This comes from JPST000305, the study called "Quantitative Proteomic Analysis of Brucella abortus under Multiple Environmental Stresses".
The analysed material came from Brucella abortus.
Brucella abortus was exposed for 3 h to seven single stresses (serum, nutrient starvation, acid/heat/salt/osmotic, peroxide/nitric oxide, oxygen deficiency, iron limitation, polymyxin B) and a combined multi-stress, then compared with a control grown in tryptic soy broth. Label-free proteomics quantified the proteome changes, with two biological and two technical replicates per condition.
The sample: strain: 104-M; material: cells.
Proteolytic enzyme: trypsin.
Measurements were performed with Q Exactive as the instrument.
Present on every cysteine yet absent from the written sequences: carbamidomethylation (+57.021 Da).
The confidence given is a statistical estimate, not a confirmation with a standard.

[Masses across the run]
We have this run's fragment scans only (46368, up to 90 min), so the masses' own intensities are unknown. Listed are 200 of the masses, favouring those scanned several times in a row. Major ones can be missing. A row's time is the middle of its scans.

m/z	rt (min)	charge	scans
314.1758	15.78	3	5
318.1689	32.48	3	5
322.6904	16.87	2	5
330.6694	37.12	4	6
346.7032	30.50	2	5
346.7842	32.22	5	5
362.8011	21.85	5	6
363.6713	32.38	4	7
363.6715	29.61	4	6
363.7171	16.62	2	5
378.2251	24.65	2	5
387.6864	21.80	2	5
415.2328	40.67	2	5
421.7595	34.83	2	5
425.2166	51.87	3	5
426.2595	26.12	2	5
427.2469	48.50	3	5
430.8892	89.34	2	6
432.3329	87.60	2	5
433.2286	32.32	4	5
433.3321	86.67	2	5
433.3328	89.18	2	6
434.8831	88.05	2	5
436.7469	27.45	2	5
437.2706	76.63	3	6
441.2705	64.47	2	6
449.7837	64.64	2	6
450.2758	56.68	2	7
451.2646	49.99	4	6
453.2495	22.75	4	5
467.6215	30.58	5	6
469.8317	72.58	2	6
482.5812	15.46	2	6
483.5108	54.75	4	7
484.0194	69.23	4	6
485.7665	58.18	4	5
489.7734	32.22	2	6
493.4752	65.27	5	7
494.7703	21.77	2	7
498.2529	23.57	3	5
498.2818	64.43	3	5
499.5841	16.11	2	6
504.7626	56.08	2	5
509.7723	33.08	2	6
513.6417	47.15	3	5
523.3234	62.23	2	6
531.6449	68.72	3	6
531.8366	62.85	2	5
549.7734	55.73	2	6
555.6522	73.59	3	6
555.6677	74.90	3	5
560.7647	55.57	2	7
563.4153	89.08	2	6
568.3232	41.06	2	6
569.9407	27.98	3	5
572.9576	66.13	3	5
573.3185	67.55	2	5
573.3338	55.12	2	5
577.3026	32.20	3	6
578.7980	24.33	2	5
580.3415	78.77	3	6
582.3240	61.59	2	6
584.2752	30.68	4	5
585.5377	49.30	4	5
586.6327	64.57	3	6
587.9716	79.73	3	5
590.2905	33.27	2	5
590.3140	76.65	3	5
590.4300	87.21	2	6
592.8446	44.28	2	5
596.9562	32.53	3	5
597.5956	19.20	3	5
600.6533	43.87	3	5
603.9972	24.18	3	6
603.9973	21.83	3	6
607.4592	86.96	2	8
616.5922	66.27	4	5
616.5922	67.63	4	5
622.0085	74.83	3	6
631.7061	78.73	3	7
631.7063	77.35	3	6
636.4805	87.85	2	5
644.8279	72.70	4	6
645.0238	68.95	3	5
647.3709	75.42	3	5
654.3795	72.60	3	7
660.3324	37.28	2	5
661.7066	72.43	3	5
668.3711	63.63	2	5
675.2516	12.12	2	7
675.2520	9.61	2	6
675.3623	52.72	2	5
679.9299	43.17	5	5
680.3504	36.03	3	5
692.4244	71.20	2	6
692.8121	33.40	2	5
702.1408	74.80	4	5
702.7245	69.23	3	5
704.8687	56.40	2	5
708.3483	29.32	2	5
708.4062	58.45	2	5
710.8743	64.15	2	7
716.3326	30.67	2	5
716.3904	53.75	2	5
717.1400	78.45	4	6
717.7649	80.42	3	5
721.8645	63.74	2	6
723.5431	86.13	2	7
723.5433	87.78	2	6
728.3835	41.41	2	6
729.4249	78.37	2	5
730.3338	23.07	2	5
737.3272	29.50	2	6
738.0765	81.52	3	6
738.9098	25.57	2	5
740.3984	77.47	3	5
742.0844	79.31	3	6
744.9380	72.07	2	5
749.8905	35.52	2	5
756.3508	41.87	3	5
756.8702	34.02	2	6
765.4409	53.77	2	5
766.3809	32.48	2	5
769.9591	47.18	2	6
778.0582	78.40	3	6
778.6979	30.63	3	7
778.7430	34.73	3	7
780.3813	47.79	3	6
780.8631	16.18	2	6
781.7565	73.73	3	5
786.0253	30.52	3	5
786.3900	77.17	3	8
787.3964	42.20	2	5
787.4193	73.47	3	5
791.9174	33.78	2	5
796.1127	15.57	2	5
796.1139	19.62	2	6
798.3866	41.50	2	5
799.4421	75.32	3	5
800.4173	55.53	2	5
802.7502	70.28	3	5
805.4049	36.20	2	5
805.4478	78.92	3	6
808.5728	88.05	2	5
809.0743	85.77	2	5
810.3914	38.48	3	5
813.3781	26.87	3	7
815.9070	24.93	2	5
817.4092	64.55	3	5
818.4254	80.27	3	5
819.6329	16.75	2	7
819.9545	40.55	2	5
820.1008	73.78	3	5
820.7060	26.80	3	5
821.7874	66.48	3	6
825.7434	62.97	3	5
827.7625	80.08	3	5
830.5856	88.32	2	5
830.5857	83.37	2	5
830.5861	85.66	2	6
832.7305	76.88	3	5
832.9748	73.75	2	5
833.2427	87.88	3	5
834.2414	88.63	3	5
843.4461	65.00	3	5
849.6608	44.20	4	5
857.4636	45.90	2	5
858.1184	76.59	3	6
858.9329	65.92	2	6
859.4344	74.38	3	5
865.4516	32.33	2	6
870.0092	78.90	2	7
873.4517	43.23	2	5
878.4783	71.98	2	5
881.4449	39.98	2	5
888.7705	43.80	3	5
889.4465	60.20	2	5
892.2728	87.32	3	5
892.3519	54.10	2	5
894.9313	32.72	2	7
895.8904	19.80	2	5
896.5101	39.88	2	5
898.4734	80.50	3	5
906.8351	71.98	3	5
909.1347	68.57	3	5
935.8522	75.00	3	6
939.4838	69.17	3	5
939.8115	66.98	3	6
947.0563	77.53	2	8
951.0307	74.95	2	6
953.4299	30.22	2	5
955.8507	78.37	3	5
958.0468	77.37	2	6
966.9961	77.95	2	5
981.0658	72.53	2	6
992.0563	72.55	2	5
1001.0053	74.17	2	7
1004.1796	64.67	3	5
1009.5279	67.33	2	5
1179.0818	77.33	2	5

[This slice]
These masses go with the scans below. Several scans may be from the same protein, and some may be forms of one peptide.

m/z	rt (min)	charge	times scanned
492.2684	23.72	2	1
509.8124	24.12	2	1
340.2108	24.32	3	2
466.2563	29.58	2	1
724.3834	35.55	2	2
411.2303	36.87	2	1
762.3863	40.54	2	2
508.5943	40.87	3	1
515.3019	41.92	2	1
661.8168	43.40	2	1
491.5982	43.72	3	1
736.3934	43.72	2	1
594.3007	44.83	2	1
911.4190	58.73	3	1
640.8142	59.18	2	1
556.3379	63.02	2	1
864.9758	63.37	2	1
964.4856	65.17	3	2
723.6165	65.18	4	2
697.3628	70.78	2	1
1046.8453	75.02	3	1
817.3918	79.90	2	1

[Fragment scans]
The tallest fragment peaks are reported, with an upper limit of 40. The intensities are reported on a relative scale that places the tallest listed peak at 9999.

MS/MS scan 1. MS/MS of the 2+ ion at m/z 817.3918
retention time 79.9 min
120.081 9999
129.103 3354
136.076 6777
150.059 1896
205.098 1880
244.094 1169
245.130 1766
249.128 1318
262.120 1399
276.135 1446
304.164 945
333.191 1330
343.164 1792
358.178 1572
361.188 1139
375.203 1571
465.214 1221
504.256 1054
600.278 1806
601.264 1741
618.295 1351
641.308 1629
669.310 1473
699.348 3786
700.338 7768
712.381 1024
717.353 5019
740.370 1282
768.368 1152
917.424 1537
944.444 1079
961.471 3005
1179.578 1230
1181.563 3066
Shortlist:
1. QFVENVPFYGFGVM (confidence 0.99)
From: UDP-N-acetylmuramate--L-alanine ligase (murC, Q57C79)
Fragment assignments: [(120.08, "immonium F"), (700.34, "b6-NH3"), (136.08, "immonium Y"), (717.35, "b6"), (699.35, "b6-H2O"), (1181.56, "b10"), (961.47, "b8"), (150.06, "y1"), (205.10, "GF internal"), (600.28, "b5-H2O"), (343.16, "VEN internal"), (245.13, "PF internal"), (601.26, "b5-NH3"), (358.18, "b3-NH3"), (375.20, "b3"), (917.42, "y8"), (276.14, "b2"), (262.12, "GFG internal"), (618.30, "b5"), (249.13, "y2"), (465.21, "PFYG internal"), (244.09, "EN internal"), (361.19, "GFGV internal"), (944.44, "b8-NH3"), (304.16, "FGV internal")]

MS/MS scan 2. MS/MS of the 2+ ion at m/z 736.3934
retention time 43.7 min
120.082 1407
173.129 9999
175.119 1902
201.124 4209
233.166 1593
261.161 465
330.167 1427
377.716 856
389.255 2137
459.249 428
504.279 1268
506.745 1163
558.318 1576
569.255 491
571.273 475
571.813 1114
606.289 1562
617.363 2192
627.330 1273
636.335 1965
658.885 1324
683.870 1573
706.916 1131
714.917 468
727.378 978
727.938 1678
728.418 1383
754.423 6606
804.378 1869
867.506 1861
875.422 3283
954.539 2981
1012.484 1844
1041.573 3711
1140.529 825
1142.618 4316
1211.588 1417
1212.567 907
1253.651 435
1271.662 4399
Shortlist:
1. SIETSSIHLDTIR (confidence 0.99)
From: Na/Pi-cotransporter family protein (BruAb1_1476, Q57C30)
Fragment assignments: [(173.13, "a2"), (754.42, "y6"), (1271.66, "y11"), (1142.62, "y10"), (201.12, "b2"), (1041.57, "y9"), (954.54, "y8"), (617.36, "y5"), (389.26, "y3"), (636.34, "y11 2+"), (175.12, "y1"), (867.51, "y7"), (683.87, "y12-H2O 2+"), (330.17, "b3"), (627.33, "y11-H2O 2+"), (504.28, "y4"), (571.81, "y10 2+"), (377.72, "y6 2+"), (1253.65, "y11-H2O")]
Probably mixed in: FLAGAHAMDVHFR, charge 2, m/z 736.37; its peaks: b2 261.16, y3 459.25, y4 558.32, y7 875.42, y8 1012.48

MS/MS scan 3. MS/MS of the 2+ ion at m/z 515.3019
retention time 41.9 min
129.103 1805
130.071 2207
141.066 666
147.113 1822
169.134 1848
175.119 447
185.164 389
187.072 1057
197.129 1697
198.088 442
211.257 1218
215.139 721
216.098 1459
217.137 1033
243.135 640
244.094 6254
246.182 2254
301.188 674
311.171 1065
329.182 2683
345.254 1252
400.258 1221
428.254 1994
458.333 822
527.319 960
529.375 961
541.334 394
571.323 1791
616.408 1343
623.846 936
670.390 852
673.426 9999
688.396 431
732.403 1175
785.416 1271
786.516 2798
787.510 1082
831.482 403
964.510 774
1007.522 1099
Shortlist:
1. GGELGSALVVK (confidence 0.99)
From: Na/Pi-cotransporter family protein (BruAb1_1476, Q57C30)
Fragment assignments: [(673.43, "y7"), (244.09, "b3"), (786.52, "y8"), (329.18, "LGSA internal"), (246.18, "y2"), (147.11, "y1"), (129.10, "y1-H2O"), (216.10, "a3"), (616.41, "y6"), (345.25, "y3"), (187.07, "GE internal"), (529.38, "y5"), (458.33, "y4"), (215.14, "EL-CO internal"), (243.14, "EL internal")]

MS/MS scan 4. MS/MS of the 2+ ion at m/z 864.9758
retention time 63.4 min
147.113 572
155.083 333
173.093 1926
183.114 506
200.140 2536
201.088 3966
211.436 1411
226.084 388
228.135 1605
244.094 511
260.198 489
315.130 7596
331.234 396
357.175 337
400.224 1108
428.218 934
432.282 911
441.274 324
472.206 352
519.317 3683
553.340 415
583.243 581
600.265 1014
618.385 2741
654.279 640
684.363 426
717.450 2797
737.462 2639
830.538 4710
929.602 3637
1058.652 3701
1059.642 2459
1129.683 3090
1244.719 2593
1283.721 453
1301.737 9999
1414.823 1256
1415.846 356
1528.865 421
Shortlist:
1. AENLGDAEVIVVSTAIK (confidence 0.99)
From: UDP-N-acetylmuramate--L-alanine ligase (murC, Q57C79)
Fragment assignments: [(1301.74, "y13"), (315.13, "b3"), (830.54, "y8"), (201.09, "b2"), (1058.65, "y10"), (519.32, "y5"), (929.60, "y9"), (1129.68, "y11"), (717.45, "y7"), (618.39, "y6"), (1244.72, "y12"), (200.14, "NL-CO internal"), (173.09, "a2"), (228.14, "NL internal"), (1414.82, "y14"), (400.22, "a4"), (600.27, "b6"), (428.22, "b4"), (432.28, "y4"), (654.28, "b7-NH3"), (583.24, "b6-NH3"), (147.11, "y1"), (244.09, "EN internal"), (260.20, "y2"), (1283.72, "y13-H2O"), (1528.87, "y15"), (331.23, "y3"), (226.08, "EN-H2O internal"), (357.18, "ENL internal"), (441.27, "EVIV internal")]

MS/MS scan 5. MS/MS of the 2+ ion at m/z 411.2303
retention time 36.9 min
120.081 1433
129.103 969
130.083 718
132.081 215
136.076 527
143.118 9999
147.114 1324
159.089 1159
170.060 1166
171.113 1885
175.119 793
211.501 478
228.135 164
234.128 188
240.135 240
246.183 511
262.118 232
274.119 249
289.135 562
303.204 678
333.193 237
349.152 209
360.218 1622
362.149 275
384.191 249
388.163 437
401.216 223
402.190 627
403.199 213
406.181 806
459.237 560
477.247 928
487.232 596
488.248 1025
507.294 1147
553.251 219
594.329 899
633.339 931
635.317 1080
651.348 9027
Shortlist:
1. GLGSFGGVK (confidence 0.99)
From: UDP-N-acetylmuramate--L-alanine ligase (murC, Q57C79)
Fragment assignments: [(143.12, "a2"), (651.35, "y7"), (171.11, "b2"), (120.08, "immonium F"), (147.11, "y1"), (507.29, "y5"), (129.10, "y1-H2O"), (633.34, "y7-H2O"), (594.33, "y6"), (303.20, "y3"), (246.18, "y2"), (262.12, "FGG internal"), (349.15, "GSFG internal"), (228.14, "b3")]

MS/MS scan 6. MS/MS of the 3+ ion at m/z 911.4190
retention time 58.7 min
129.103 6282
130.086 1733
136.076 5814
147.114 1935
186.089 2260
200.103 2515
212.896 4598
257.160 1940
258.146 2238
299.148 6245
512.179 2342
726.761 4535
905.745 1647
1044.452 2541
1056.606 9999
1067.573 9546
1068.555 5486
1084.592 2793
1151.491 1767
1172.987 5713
Shortlist: no reliable match

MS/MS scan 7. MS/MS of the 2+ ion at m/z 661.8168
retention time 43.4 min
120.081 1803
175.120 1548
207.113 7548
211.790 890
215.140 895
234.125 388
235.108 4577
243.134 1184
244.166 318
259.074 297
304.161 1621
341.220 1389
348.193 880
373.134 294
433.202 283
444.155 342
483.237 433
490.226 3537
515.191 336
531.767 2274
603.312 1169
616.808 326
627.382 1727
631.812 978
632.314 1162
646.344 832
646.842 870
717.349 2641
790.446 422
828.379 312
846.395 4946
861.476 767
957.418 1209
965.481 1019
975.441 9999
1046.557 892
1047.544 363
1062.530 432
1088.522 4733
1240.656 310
Shortlist:
1. SFIEENIGEER (confidence 0.99)
From: MaoC-related protein (BruAb1_1528, Q57BX8)
Fragment assignments: [(975.44, "y8"), (207.11, "a2"), (846.40, "y7"), (1088.52, "y9"), (235.11, "b2"), (490.23, "y4"), (717.35, "y6"), (120.08, "immonium F"), (304.16, "y2"), (175.12, "y1"), (957.42, "y8-H2O"), (243.13, "IE internal"), (603.31, "y5"), (215.14, "IE-CO internal"), (348.19, "b3"), (828.38, "y7-H2O"), (373.13, "EEN internal"), (433.20, "y3")]

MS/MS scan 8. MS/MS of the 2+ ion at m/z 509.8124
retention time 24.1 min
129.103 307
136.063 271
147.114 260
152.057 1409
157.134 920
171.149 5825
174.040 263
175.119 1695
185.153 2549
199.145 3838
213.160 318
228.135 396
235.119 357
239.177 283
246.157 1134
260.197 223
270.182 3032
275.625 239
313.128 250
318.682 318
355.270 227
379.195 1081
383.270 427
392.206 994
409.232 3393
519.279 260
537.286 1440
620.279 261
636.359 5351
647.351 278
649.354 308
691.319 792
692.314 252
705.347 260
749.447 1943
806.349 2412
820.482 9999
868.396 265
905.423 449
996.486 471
Shortlist:
1. VVAIVQPHR (confidence 0.99)
From: UDP-N-acetylmuramate--L-alanine ligase (murC, Q57C79)
Fragment assignments: [(820.48, "y7"), (171.15, "a2"), (636.36, "y5"), (199.15, "b2"), (409.23, "y3"), (270.18, "b3"), (749.45, "y6"), (175.12, "y1"), (537.29, "y4"), (392.21, "y3-NH3"), (383.27, "b4"), (228.14, "VQ internal"), (235.12, "PH internal"), (213.16, "IV internal"), (318.68, "y5 2+"), (519.28, "y4-H2O"), (355.27, "a4")]

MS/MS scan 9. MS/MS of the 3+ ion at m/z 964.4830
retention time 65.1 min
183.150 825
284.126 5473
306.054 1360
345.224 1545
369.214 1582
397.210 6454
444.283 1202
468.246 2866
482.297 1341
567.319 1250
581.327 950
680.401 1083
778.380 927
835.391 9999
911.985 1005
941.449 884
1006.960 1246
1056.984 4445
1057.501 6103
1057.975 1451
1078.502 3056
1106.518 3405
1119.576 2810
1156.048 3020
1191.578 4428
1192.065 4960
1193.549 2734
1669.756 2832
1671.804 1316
Shortlist:
1. LPADIAVVTNIDPEHLDHYGNFDAVR (confidence 0.90)
From: UDP-N-acetylmuramate--L-alanine ligase (murC, Q57C79)
Fragment assignments: [(835.39, "y14 2+"), (397.21, "b4"), (284.13, "PAD internal"), (1056.98, "y18 2+"), (1191.58, "y21 2+"), (1106.52, "y19 2+"), (1078.50, "y9"), (1156.05, "y20 2+"), (468.25, "PADIA internal"), (1669.76, "y14"), (1193.55, "y10"), (369.21, "a4"), (345.22, "y3"), (680.40, "b7"), (581.33, "b6"), (778.38, "y7"), (941.45, "y8"), (183.15, "a2")]

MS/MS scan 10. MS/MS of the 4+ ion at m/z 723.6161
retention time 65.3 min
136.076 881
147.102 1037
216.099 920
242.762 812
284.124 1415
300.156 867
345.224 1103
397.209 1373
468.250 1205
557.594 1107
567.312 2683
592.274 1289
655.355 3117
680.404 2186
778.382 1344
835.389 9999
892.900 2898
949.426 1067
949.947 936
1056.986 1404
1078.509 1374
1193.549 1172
The same neutral mass as scan 9, at another charge and at about the same time. The peaks in common include scan 9's b4, b7, y3, y7, y9, y10, y14 2+ and y18 2+.
Shortlist:
1. LPADIAVVTNIDPEHLDHYGNFDAVR (confidence 0.90)
From: UDP-N-acetylmuramate--L-alanine ligase (murC, Q57C79)
Fragment assignments: [(835.39, "y14 2+"), (892.90, "y15 2+"), (567.31, "PADIAV internal"), (680.40, "b7"), (284.12, "PAD internal"), (1056.99, "y18 2+"), (1078.51, "y9"), (397.21, "b4"), (778.38, "y7"), (592.27, "PEHLD internal"), (1193.55, "y10"), (345.22, "y3"), (216.10, "TN internal"), (136.08, "immonium Y"), (300.16, "ADI internal")]

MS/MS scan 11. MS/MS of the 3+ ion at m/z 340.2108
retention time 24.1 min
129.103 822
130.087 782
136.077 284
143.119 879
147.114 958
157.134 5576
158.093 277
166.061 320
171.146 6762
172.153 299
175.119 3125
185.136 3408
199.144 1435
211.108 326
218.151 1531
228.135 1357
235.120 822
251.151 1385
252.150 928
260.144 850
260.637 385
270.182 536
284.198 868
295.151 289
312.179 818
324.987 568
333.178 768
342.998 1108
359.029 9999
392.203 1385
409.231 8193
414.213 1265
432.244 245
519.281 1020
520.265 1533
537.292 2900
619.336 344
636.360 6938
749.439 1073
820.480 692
Same neutral mass as scan 8, in a different charge state and at about the same time. Shared peaks include scan 8's b2, b3, y1, y3, y4, y5, y6 and y7.
Shortlist:
1. VVAIVQPHR (confidence 0.99)
From: UDP-N-acetylmuramate--L-alanine ligase (murC, Q57C79)
Fragment assignments: [(409.23, "y3"), (636.36, "y5"), (175.12, "y1"), (537.29, "y4"), (520.27, "y4-NH3"), (199.14, "b2"), (392.20, "y3-NH3"), (228.14, "VQ internal"), (749.44, "y6"), (519.28, "y4-H2O"), (284.20, "VAI internal"), (235.12, "PH internal"), (312.18, "y2"), (820.48, "y7"), (270.18, "b3"), (260.64, "y4-NH3 2+"), (619.34, "y5-NH3"), (295.15, "y2-NH3"), (158.09, "y1-NH3")]

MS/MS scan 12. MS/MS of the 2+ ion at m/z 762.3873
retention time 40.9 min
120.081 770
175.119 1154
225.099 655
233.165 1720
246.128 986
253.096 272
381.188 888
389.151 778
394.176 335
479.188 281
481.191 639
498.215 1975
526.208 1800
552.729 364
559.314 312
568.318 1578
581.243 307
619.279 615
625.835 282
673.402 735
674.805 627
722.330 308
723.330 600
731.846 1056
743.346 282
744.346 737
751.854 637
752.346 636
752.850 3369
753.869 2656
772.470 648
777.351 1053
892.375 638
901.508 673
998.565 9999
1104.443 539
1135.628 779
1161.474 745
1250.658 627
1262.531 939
Shortlist:
1. CLDHPEVQALVSR (confidence 0.99)
From: UDP-N-acetylmuramate--L-alanine ligase (murC, Q57C79)
Fragment assignments: [(998.57, "y9"), (753.87, "precursor-NH3 2+"), (498.22, "a4"), (526.21, "b4"), (568.32, "y10 2+"), (175.12, "y1"), (246.13, "a2"), (1135.63, "y10"), (389.15, "b3"), (673.40, "y6"), (901.51, "y8"), (225.10, "DH-CO internal"), (772.47, "y7"), (1250.66, "y11"), (559.31, "y10-H2O 2+"), (625.84, "y11 2+"), (479.19, "DHPE internal"), (253.10, "DH internal")]

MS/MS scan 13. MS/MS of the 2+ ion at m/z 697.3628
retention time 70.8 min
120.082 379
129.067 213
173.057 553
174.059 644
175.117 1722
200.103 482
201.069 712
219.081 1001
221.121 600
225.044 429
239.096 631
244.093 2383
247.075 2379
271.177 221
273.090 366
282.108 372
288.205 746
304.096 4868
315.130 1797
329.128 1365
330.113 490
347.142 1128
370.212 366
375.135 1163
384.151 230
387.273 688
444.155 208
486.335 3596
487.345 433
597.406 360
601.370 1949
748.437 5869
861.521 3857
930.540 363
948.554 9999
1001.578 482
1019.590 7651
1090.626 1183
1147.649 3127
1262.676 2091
Shortlist:
1. MDGAASLFDVVIR (confidence 0.99)
From: UDP-N-acetylmuramate--L-alanine ligase (murC, Q57C79)
Fragment assignments: [(948.55, "y8"), (1019.59, "y9"), (748.44, "y6"), (304.10, "b3"), (861.52, "y7"), (1147.65, "y11"), (244.09, "DGA internal"), (247.08, "b2"), (1262.68, "y12"), (601.37, "y5"), (315.13, "DGAA internal"), (175.12, "y1"), (1090.63, "y10"), (375.14, "b4"), (347.14, "a4"), (219.08, "a2"), (288.21, "y2"), (387.27, "y3"), (173.06, "DG internal"), (1001.58, "y9-H2O"), (200.10, "GAA internal"), (120.08, "immonium F"), (930.54, "y8-H2O"), (271.18, "y2-NH3"), (129.07, "GA internal")]

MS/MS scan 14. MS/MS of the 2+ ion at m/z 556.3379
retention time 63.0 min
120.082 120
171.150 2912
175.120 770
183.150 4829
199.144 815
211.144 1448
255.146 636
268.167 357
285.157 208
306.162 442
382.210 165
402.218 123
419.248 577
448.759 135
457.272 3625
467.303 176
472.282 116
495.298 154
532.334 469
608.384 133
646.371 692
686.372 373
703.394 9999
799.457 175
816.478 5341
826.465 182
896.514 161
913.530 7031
Shortlist:
1. VVPLGNLLMR (confidence 0.99)
From: Na/Pi-cotransporter family protein (BruAb1_1476, Q57C30)
Fragment assignments: [(703.39, "y6"), (913.53, "y8"), (816.48, "y7"), (183.15, "PL-CO internal"), (457.27, "y8 2+"), (171.15, "a2"), (211.14, "PL internal"), (199.14, "b2"), (175.12, "y1"), (646.37, "y5"), (419.25, "y3"), (532.33, "y4"), (306.16, "y2"), (686.37, "y6-NH3"), (268.17, "PLG internal"), (285.16, "LGN internal"), (799.46, "y7-NH3"), (382.21, "PLGN internal"), (896.51, "y8-NH3"), (495.30, "PLGNL internal"), (448.76, "y8-NH3 2+"), (402.22, "y3-NH3")]

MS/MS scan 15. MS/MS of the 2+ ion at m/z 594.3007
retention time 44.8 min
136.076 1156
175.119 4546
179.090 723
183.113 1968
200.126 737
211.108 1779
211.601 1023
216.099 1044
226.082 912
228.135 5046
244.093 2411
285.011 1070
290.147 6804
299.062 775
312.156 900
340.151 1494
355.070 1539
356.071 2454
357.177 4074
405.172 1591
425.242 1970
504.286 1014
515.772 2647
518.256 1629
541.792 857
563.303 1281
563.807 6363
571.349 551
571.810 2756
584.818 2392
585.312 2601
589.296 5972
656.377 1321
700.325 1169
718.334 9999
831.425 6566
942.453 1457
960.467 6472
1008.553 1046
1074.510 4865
Shortlist:
1. INELEALDDR (confidence 0.99)
From: Na/Pi-cotransporter family protein (BruAb1_1476, Q57C30)
Fragment assignments: [(718.33, "y6"), (290.15, "y2"), (831.43, "y7"), (960.47, "y8"), (589.30, "y5"), (228.14, "b2"), (1074.51, "y9"), (175.12, "y1"), (357.18, "b3"), (244.09, "NE internal"), (211.11, "b2-NH3"), (518.26, "y4"), (405.17, "y3"), (340.15, "b3-NH3"), (942.45, "y8-H2O"), (700.33, "y6-H2O"), (216.10, "NE-CO internal"), (226.08, "NE-H2O internal")]

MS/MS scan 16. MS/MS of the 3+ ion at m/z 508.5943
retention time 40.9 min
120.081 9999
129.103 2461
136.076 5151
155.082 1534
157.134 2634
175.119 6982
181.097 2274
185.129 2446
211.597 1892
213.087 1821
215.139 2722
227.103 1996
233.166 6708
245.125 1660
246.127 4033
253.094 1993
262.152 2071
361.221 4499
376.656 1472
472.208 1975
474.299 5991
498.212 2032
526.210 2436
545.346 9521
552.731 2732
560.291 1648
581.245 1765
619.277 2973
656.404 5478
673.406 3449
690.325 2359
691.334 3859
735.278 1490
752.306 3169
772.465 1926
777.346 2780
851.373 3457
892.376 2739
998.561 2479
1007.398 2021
The same neutral mass as scan 12, at another charge and at about the same time. Recurring here: that scan's b4, y1, y6, y7 and y9.
Shortlist:
1. CLDHPEVQALVSR (confidence 0.99)
From: UDP-N-acetylmuramate--L-alanine ligase (murC, Q57C79)
Fragment assignments: [(545.35, "y5"), (175.12, "y1"), (474.30, "y4"), (361.22, "y3"), (246.13, "a2"), (851.37, "b7"), (673.41, "y6"), (752.31, "b6"), (157.13, "AL-CO internal"), (998.56, "y9"), (185.13, "AL internal"), (526.21, "b4"), (262.15, "y2"), (498.21, "a4"), (227.10, "PE internal"), (253.09, "DH internal"), (772.47, "y7"), (245.13, "y2-NH3"), (376.66, "b6 2+")]

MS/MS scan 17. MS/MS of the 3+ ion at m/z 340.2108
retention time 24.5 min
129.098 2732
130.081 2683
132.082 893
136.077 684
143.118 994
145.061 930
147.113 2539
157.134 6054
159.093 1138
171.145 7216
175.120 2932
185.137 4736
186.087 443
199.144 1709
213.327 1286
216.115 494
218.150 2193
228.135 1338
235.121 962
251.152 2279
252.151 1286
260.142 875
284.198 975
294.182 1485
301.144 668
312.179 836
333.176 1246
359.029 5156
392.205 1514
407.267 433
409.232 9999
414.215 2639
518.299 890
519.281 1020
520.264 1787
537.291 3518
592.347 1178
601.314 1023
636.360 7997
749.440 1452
The same precursor as scan 11 and at about the same time. Recurring here: scan 11's b2, y1, y2, y3, y4, y5 and y6.
Shortlist:
1. VVAIVQPHR (confidence 0.99)
From: UDP-N-acetylmuramate--L-alanine ligase (murC, Q57C79)
Fragment assignments: [(409.23, "y3"), (636.36, "y5"), (537.29, "y4"), (175.12, "y1"), (520.26, "y4-NH3"), (199.14, "b2"), (392.21, "y3-NH3"), (749.44, "y6"), (519.28, "y4-H2O"), (284.20, "VAI internal"), (312.18, "y2")]

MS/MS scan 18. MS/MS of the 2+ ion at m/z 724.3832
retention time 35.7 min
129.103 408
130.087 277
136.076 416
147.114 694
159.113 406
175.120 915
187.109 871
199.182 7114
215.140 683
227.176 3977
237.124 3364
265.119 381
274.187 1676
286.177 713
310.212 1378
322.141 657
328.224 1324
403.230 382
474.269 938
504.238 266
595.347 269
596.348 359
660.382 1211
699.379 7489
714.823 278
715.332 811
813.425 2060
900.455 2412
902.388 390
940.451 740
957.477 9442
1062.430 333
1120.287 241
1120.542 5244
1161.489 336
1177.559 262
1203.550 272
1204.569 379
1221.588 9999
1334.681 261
Shortlist:
1. IITYGSNPQAEVR (confidence 0.99)
From: UDP-N-acetylmuramate--L-alanine ligase (murC, Q57C79)
Fragment assignments: [(1221.59, "y11"), (957.48, "y9"), (699.38, "y6"), (199.18, "a2"), (1120.54, "y10"), (227.18, "b2"), (237.12, "TY-CO internal"), (900.46, "y8"), (813.43, "y7"), (274.19, "y2"), (310.21, "b3-H2O"), (328.22, "b3"), (474.27, "y4"), (175.12, "y1"), (940.45, "y9-NH3"), (215.14, "IT internal"), (322.14, "TYG internal"), (136.08, "immonium Y"), (403.23, "y3"), (265.12, "TY internal"), (1204.57, "y11-NH3"), (1334.68, "y12")]

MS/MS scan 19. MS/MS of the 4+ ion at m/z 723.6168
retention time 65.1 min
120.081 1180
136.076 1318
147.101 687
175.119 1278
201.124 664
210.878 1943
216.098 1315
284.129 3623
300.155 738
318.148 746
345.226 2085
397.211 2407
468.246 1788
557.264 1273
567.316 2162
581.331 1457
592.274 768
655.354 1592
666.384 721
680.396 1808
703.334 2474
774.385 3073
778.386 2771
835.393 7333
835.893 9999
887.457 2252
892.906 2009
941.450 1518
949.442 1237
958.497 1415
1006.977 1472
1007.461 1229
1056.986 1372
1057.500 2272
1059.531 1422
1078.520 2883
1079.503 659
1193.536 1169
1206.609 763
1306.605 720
The same precursor as scan 10 and at about the same time. The peaks in common include scan 10's b4, b7, y3, y7, y10, y14 2+, y15 2+ and y18 2+.
Shortlist:
1. LPADIAVVTNIDPEHLDHYGNFDAVR (confidence 0.99)
From: UDP-N-acetylmuramate--L-alanine ligase (murC, Q57C79)
Fragment assignments: [(835.89, "y14 2+ M+1"), (835.39, "y14 2+"), (778.39, "y7"), (397.21, "b4"), (567.32, "PADIAV internal"), (345.23, "y3"), (892.91, "y15 2+"), (680.40, "b7"), (468.25, "PADIA internal"), (941.45, "y8"), (581.33, "b6"), (1056.99, "y18 2+"), (136.08, "immonium Y"), (216.10, "TN internal"), (175.12, "y1"), (557.26, "y14 3+"), (949.44, "y16 2+"), (120.08, "immonium F"), (1193.54, "y10"), (592.27, "PEHLD internal"), (300.16, "ADI internal"), (201.12, "VT internal")]

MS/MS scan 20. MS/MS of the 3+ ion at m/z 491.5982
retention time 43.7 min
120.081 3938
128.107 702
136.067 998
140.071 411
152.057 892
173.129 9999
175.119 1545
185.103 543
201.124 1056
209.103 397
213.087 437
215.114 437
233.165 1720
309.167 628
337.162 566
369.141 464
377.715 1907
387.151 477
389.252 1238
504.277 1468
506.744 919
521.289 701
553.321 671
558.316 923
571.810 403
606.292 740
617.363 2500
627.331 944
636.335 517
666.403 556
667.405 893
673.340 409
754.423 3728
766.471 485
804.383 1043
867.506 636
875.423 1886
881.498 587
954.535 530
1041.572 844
Shortlist:
1. SIETSSIHLDTIR with an M+1 precursor (confidence 0.99)
From: Na/Pi-cotransporter family protein (BruAb1_1476, Q57C30)
Fragment assignments: [(173.13, "a2"), (754.42, "y6"), (617.36, "y5"), (377.72, "y6 2+"), (175.12, "y1"), (504.28, "y4"), (389.25, "y3"), (201.12, "b2"), (627.33, "y11-H2O 2+"), (1041.57, "y9"), (521.29, "y9 2+"), (867.51, "y7"), (954.54, "y8"), (636.34, "y11 2+"), (571.81, "y10 2+")]

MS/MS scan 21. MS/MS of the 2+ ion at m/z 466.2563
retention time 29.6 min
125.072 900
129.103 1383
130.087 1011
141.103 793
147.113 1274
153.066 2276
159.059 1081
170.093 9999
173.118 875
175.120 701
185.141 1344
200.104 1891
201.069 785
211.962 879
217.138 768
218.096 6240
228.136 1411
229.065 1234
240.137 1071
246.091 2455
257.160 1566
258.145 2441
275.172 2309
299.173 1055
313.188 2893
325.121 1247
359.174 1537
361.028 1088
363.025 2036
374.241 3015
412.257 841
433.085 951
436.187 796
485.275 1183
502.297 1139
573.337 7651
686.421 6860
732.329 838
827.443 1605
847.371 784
Shortlist:
1. NMLAQVQK (confidence 0.99)
From: Na/Pi-cotransporter family protein (BruAb1_1476, Q57C30)
Fragment assignments: [(573.34, "y5"), (686.42, "y6"), (218.10, "a2"), (374.24, "y3"), (313.19, "LAQ internal"), (246.09, "b2"), (258.15, "y2-NH3"), (275.17, "y2"), (200.10, "AQ internal"), (257.16, "y2-H2O"), (359.17, "b3"), (228.14, "QV internal"), (129.10, "y1-H2O"), (147.11, "y1"), (229.07, "b2-NH3"), (485.28, "y4-NH3"), (502.30, "y4"), (299.17, "AQV internal"), (130.09, "y1-NH3"), (412.26, "LAQV internal")]

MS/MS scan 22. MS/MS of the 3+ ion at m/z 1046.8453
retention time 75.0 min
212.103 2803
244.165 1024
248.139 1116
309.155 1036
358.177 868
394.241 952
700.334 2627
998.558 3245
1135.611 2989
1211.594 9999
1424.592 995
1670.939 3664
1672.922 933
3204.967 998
Shortlist:
1. QFVENVPFYGFGVMCLDHPEVQALVSR (confidence 0.60)
2. something else (confidence 0.40)
From: UDP-N-acetylmuramate--L-alanine ligase (murC, Q57C79), if the peptide is right
Fragment assignments: [(1211.59, "y21 2+"), (998.56, "y9"), (1135.61, "y10"), (700.33, "b6-NH3"), (248.14, "a2"), (358.18, "b3-NH3")]

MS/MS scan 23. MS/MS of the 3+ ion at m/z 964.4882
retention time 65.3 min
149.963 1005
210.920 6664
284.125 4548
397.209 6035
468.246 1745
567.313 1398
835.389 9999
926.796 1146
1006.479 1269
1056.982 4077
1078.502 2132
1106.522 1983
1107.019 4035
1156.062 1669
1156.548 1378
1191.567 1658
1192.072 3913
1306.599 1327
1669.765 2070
Same neutral mass as scan 19, in a different charge state and at about the same time. The peaks in common include that scan's b4, y14 2+ and y18 2+.
Shortlist:
1. LPADIAVVTNIDPEHLDHYGNFDAVR (confidence 0.90)
From: UDP-N-acetylmuramate--L-alanine ligase (murC, Q57C79)
Fragment assignments: [(835.39, "y14 2+"), (397.21, "b4"), (284.13, "PAD internal"), (1056.98, "y18 2+"), (1107.02, "y19 2+ M+1"), (1192.07, "y21 2+ M+1"), (1078.50, "y9"), (1669.77, "y14"), (1106.52, "y19 2+"), (468.25, "PADIA internal"), (1156.06, "y20 2+"), (1191.57, "y21 2+"), (567.31, "PADIAV internal"), (1306.60, "y11"), (1006.48, "y17 2+")]

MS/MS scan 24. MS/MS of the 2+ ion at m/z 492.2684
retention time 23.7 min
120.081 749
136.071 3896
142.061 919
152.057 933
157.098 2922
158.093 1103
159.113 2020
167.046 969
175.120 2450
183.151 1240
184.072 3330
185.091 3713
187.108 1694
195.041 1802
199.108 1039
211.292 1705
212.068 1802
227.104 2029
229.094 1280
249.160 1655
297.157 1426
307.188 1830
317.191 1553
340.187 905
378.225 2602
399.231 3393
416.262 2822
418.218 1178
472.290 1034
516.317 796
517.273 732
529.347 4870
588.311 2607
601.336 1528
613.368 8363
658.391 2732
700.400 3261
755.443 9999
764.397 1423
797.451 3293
Shortlist:
1. NNPELVAAR (confidence 0.99)
From: UDP-N-acetylmuramate--L-alanine ligase (murC, Q57C79)
Fragment assignments: [(755.44, "y7"), (529.35, "y5"), (416.26, "y4"), (658.39, "y6"), (378.23, "y7 2+"), (175.12, "y1"), (212.07, "b2-NH3"), (317.19, "y3"), (229.09, "b2"), (158.09, "y1-NH3"), (340.19, "PEL internal")]
Probably mixed in: VSPSPAQLGK, charge 2, m/z 492.28; its peaks: b2 187.11, y5 516.32, y6 613.37, y7 700.40, y8 797.45

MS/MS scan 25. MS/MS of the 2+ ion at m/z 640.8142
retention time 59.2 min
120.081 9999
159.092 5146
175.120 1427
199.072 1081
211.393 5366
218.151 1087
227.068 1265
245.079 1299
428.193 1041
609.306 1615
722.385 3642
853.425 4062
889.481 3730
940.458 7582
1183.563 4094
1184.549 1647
Shortlist:
1. PGWSMLTMTTR (confidence 0.99)
From: MaoC-related protein (BruAb1_1528, Q57BX8)
Fragment assignments: [(940.46, "y8"), (159.09, "immonium W"), (1183.56, "y10"), (853.43, "y7"), (722.39, "y6"), (609.31, "y5"), (175.12, "y1"), (428.19, "b4")]

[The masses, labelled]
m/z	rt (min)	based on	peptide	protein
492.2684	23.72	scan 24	NNPELVAAR	murC
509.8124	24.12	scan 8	VVAIVQPHR	murC
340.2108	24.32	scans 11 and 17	VVAIVQPHR	murC
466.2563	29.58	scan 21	NMLAQVQK	Na/Pi-cotransporter family protein (Q57C30)
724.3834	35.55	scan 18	IITYGSNPQAEVR	murC
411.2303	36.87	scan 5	GLGSFGGVK	murC
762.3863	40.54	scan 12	CLDHPEVQALVSR	murC
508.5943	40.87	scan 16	CLDHPEVQALVSR	murC
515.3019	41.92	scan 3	GGELGSALVVK	Na/Pi-cotransporter family protein (Q57C30)
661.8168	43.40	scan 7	SFIEENIGEER	MaoC-related protein (Q57BX8)
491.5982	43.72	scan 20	SIETSSIHLDTIR with an M+1 precursor	Na/Pi-cotransporter family protein (Q57C30)
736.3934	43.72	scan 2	SIETSSIHLDTIR	Na/Pi-cotransporter family protein (Q57C30)
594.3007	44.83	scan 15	INELEALDDR	Na/Pi-cotransporter family protein (Q57C30)
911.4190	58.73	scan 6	unlabelled	-
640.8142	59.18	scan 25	PGWSMLTMTTR	MaoC-related protein (Q57BX8)
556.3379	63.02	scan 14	VVPLGNLLMR	Na/Pi-cotransporter family protein (Q57C30)
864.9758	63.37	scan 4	AENLGDAEVIVVSTAIK	murC
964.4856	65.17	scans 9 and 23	LPADIAVVTNIDPEHLDHYGNFDAVR	murC
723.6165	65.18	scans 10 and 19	LPADIAVVTNIDPEHLDHYGNFDAVR	murC
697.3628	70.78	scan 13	MDGAASLFDVVIR	murC
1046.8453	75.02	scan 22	QFVENVPFYGFGVMCLDHPEVQALVSR (uncertain)	murC, if the peptide is right
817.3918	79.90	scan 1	QFVENVPFYGFGVM	murC

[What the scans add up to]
- Scans 1, 4, 5, 8, 9, 10, 11, 12, 13, 16, 17, 18, 19, 23 and 24: 9 peptides of UDP-N-acetylmuramate--L-alanine ligase (murC, Q57C79). These scans cover residues 61-77, 79-87, 173-198, 203-229, 235-247, 253-265, 310-318 and 361-369 of its 471 residues. Scan 22 may belong here too.
- Scans 2, 3, 14, 15, 20 and 21: 5 peptides of Na/Pi-cotransporter family protein (BruAb1_1476, Q57C30). These scans cover residues 91-101, 240-249, 374-383, 431-438 and 512-524 of its 558 residues.
- Scans 7 and 25: 2 peptides of MaoC-related protein (BruAb1_1528, Q57BX8). These scans cover residues 2-12 and 124-134 of its 160 residues.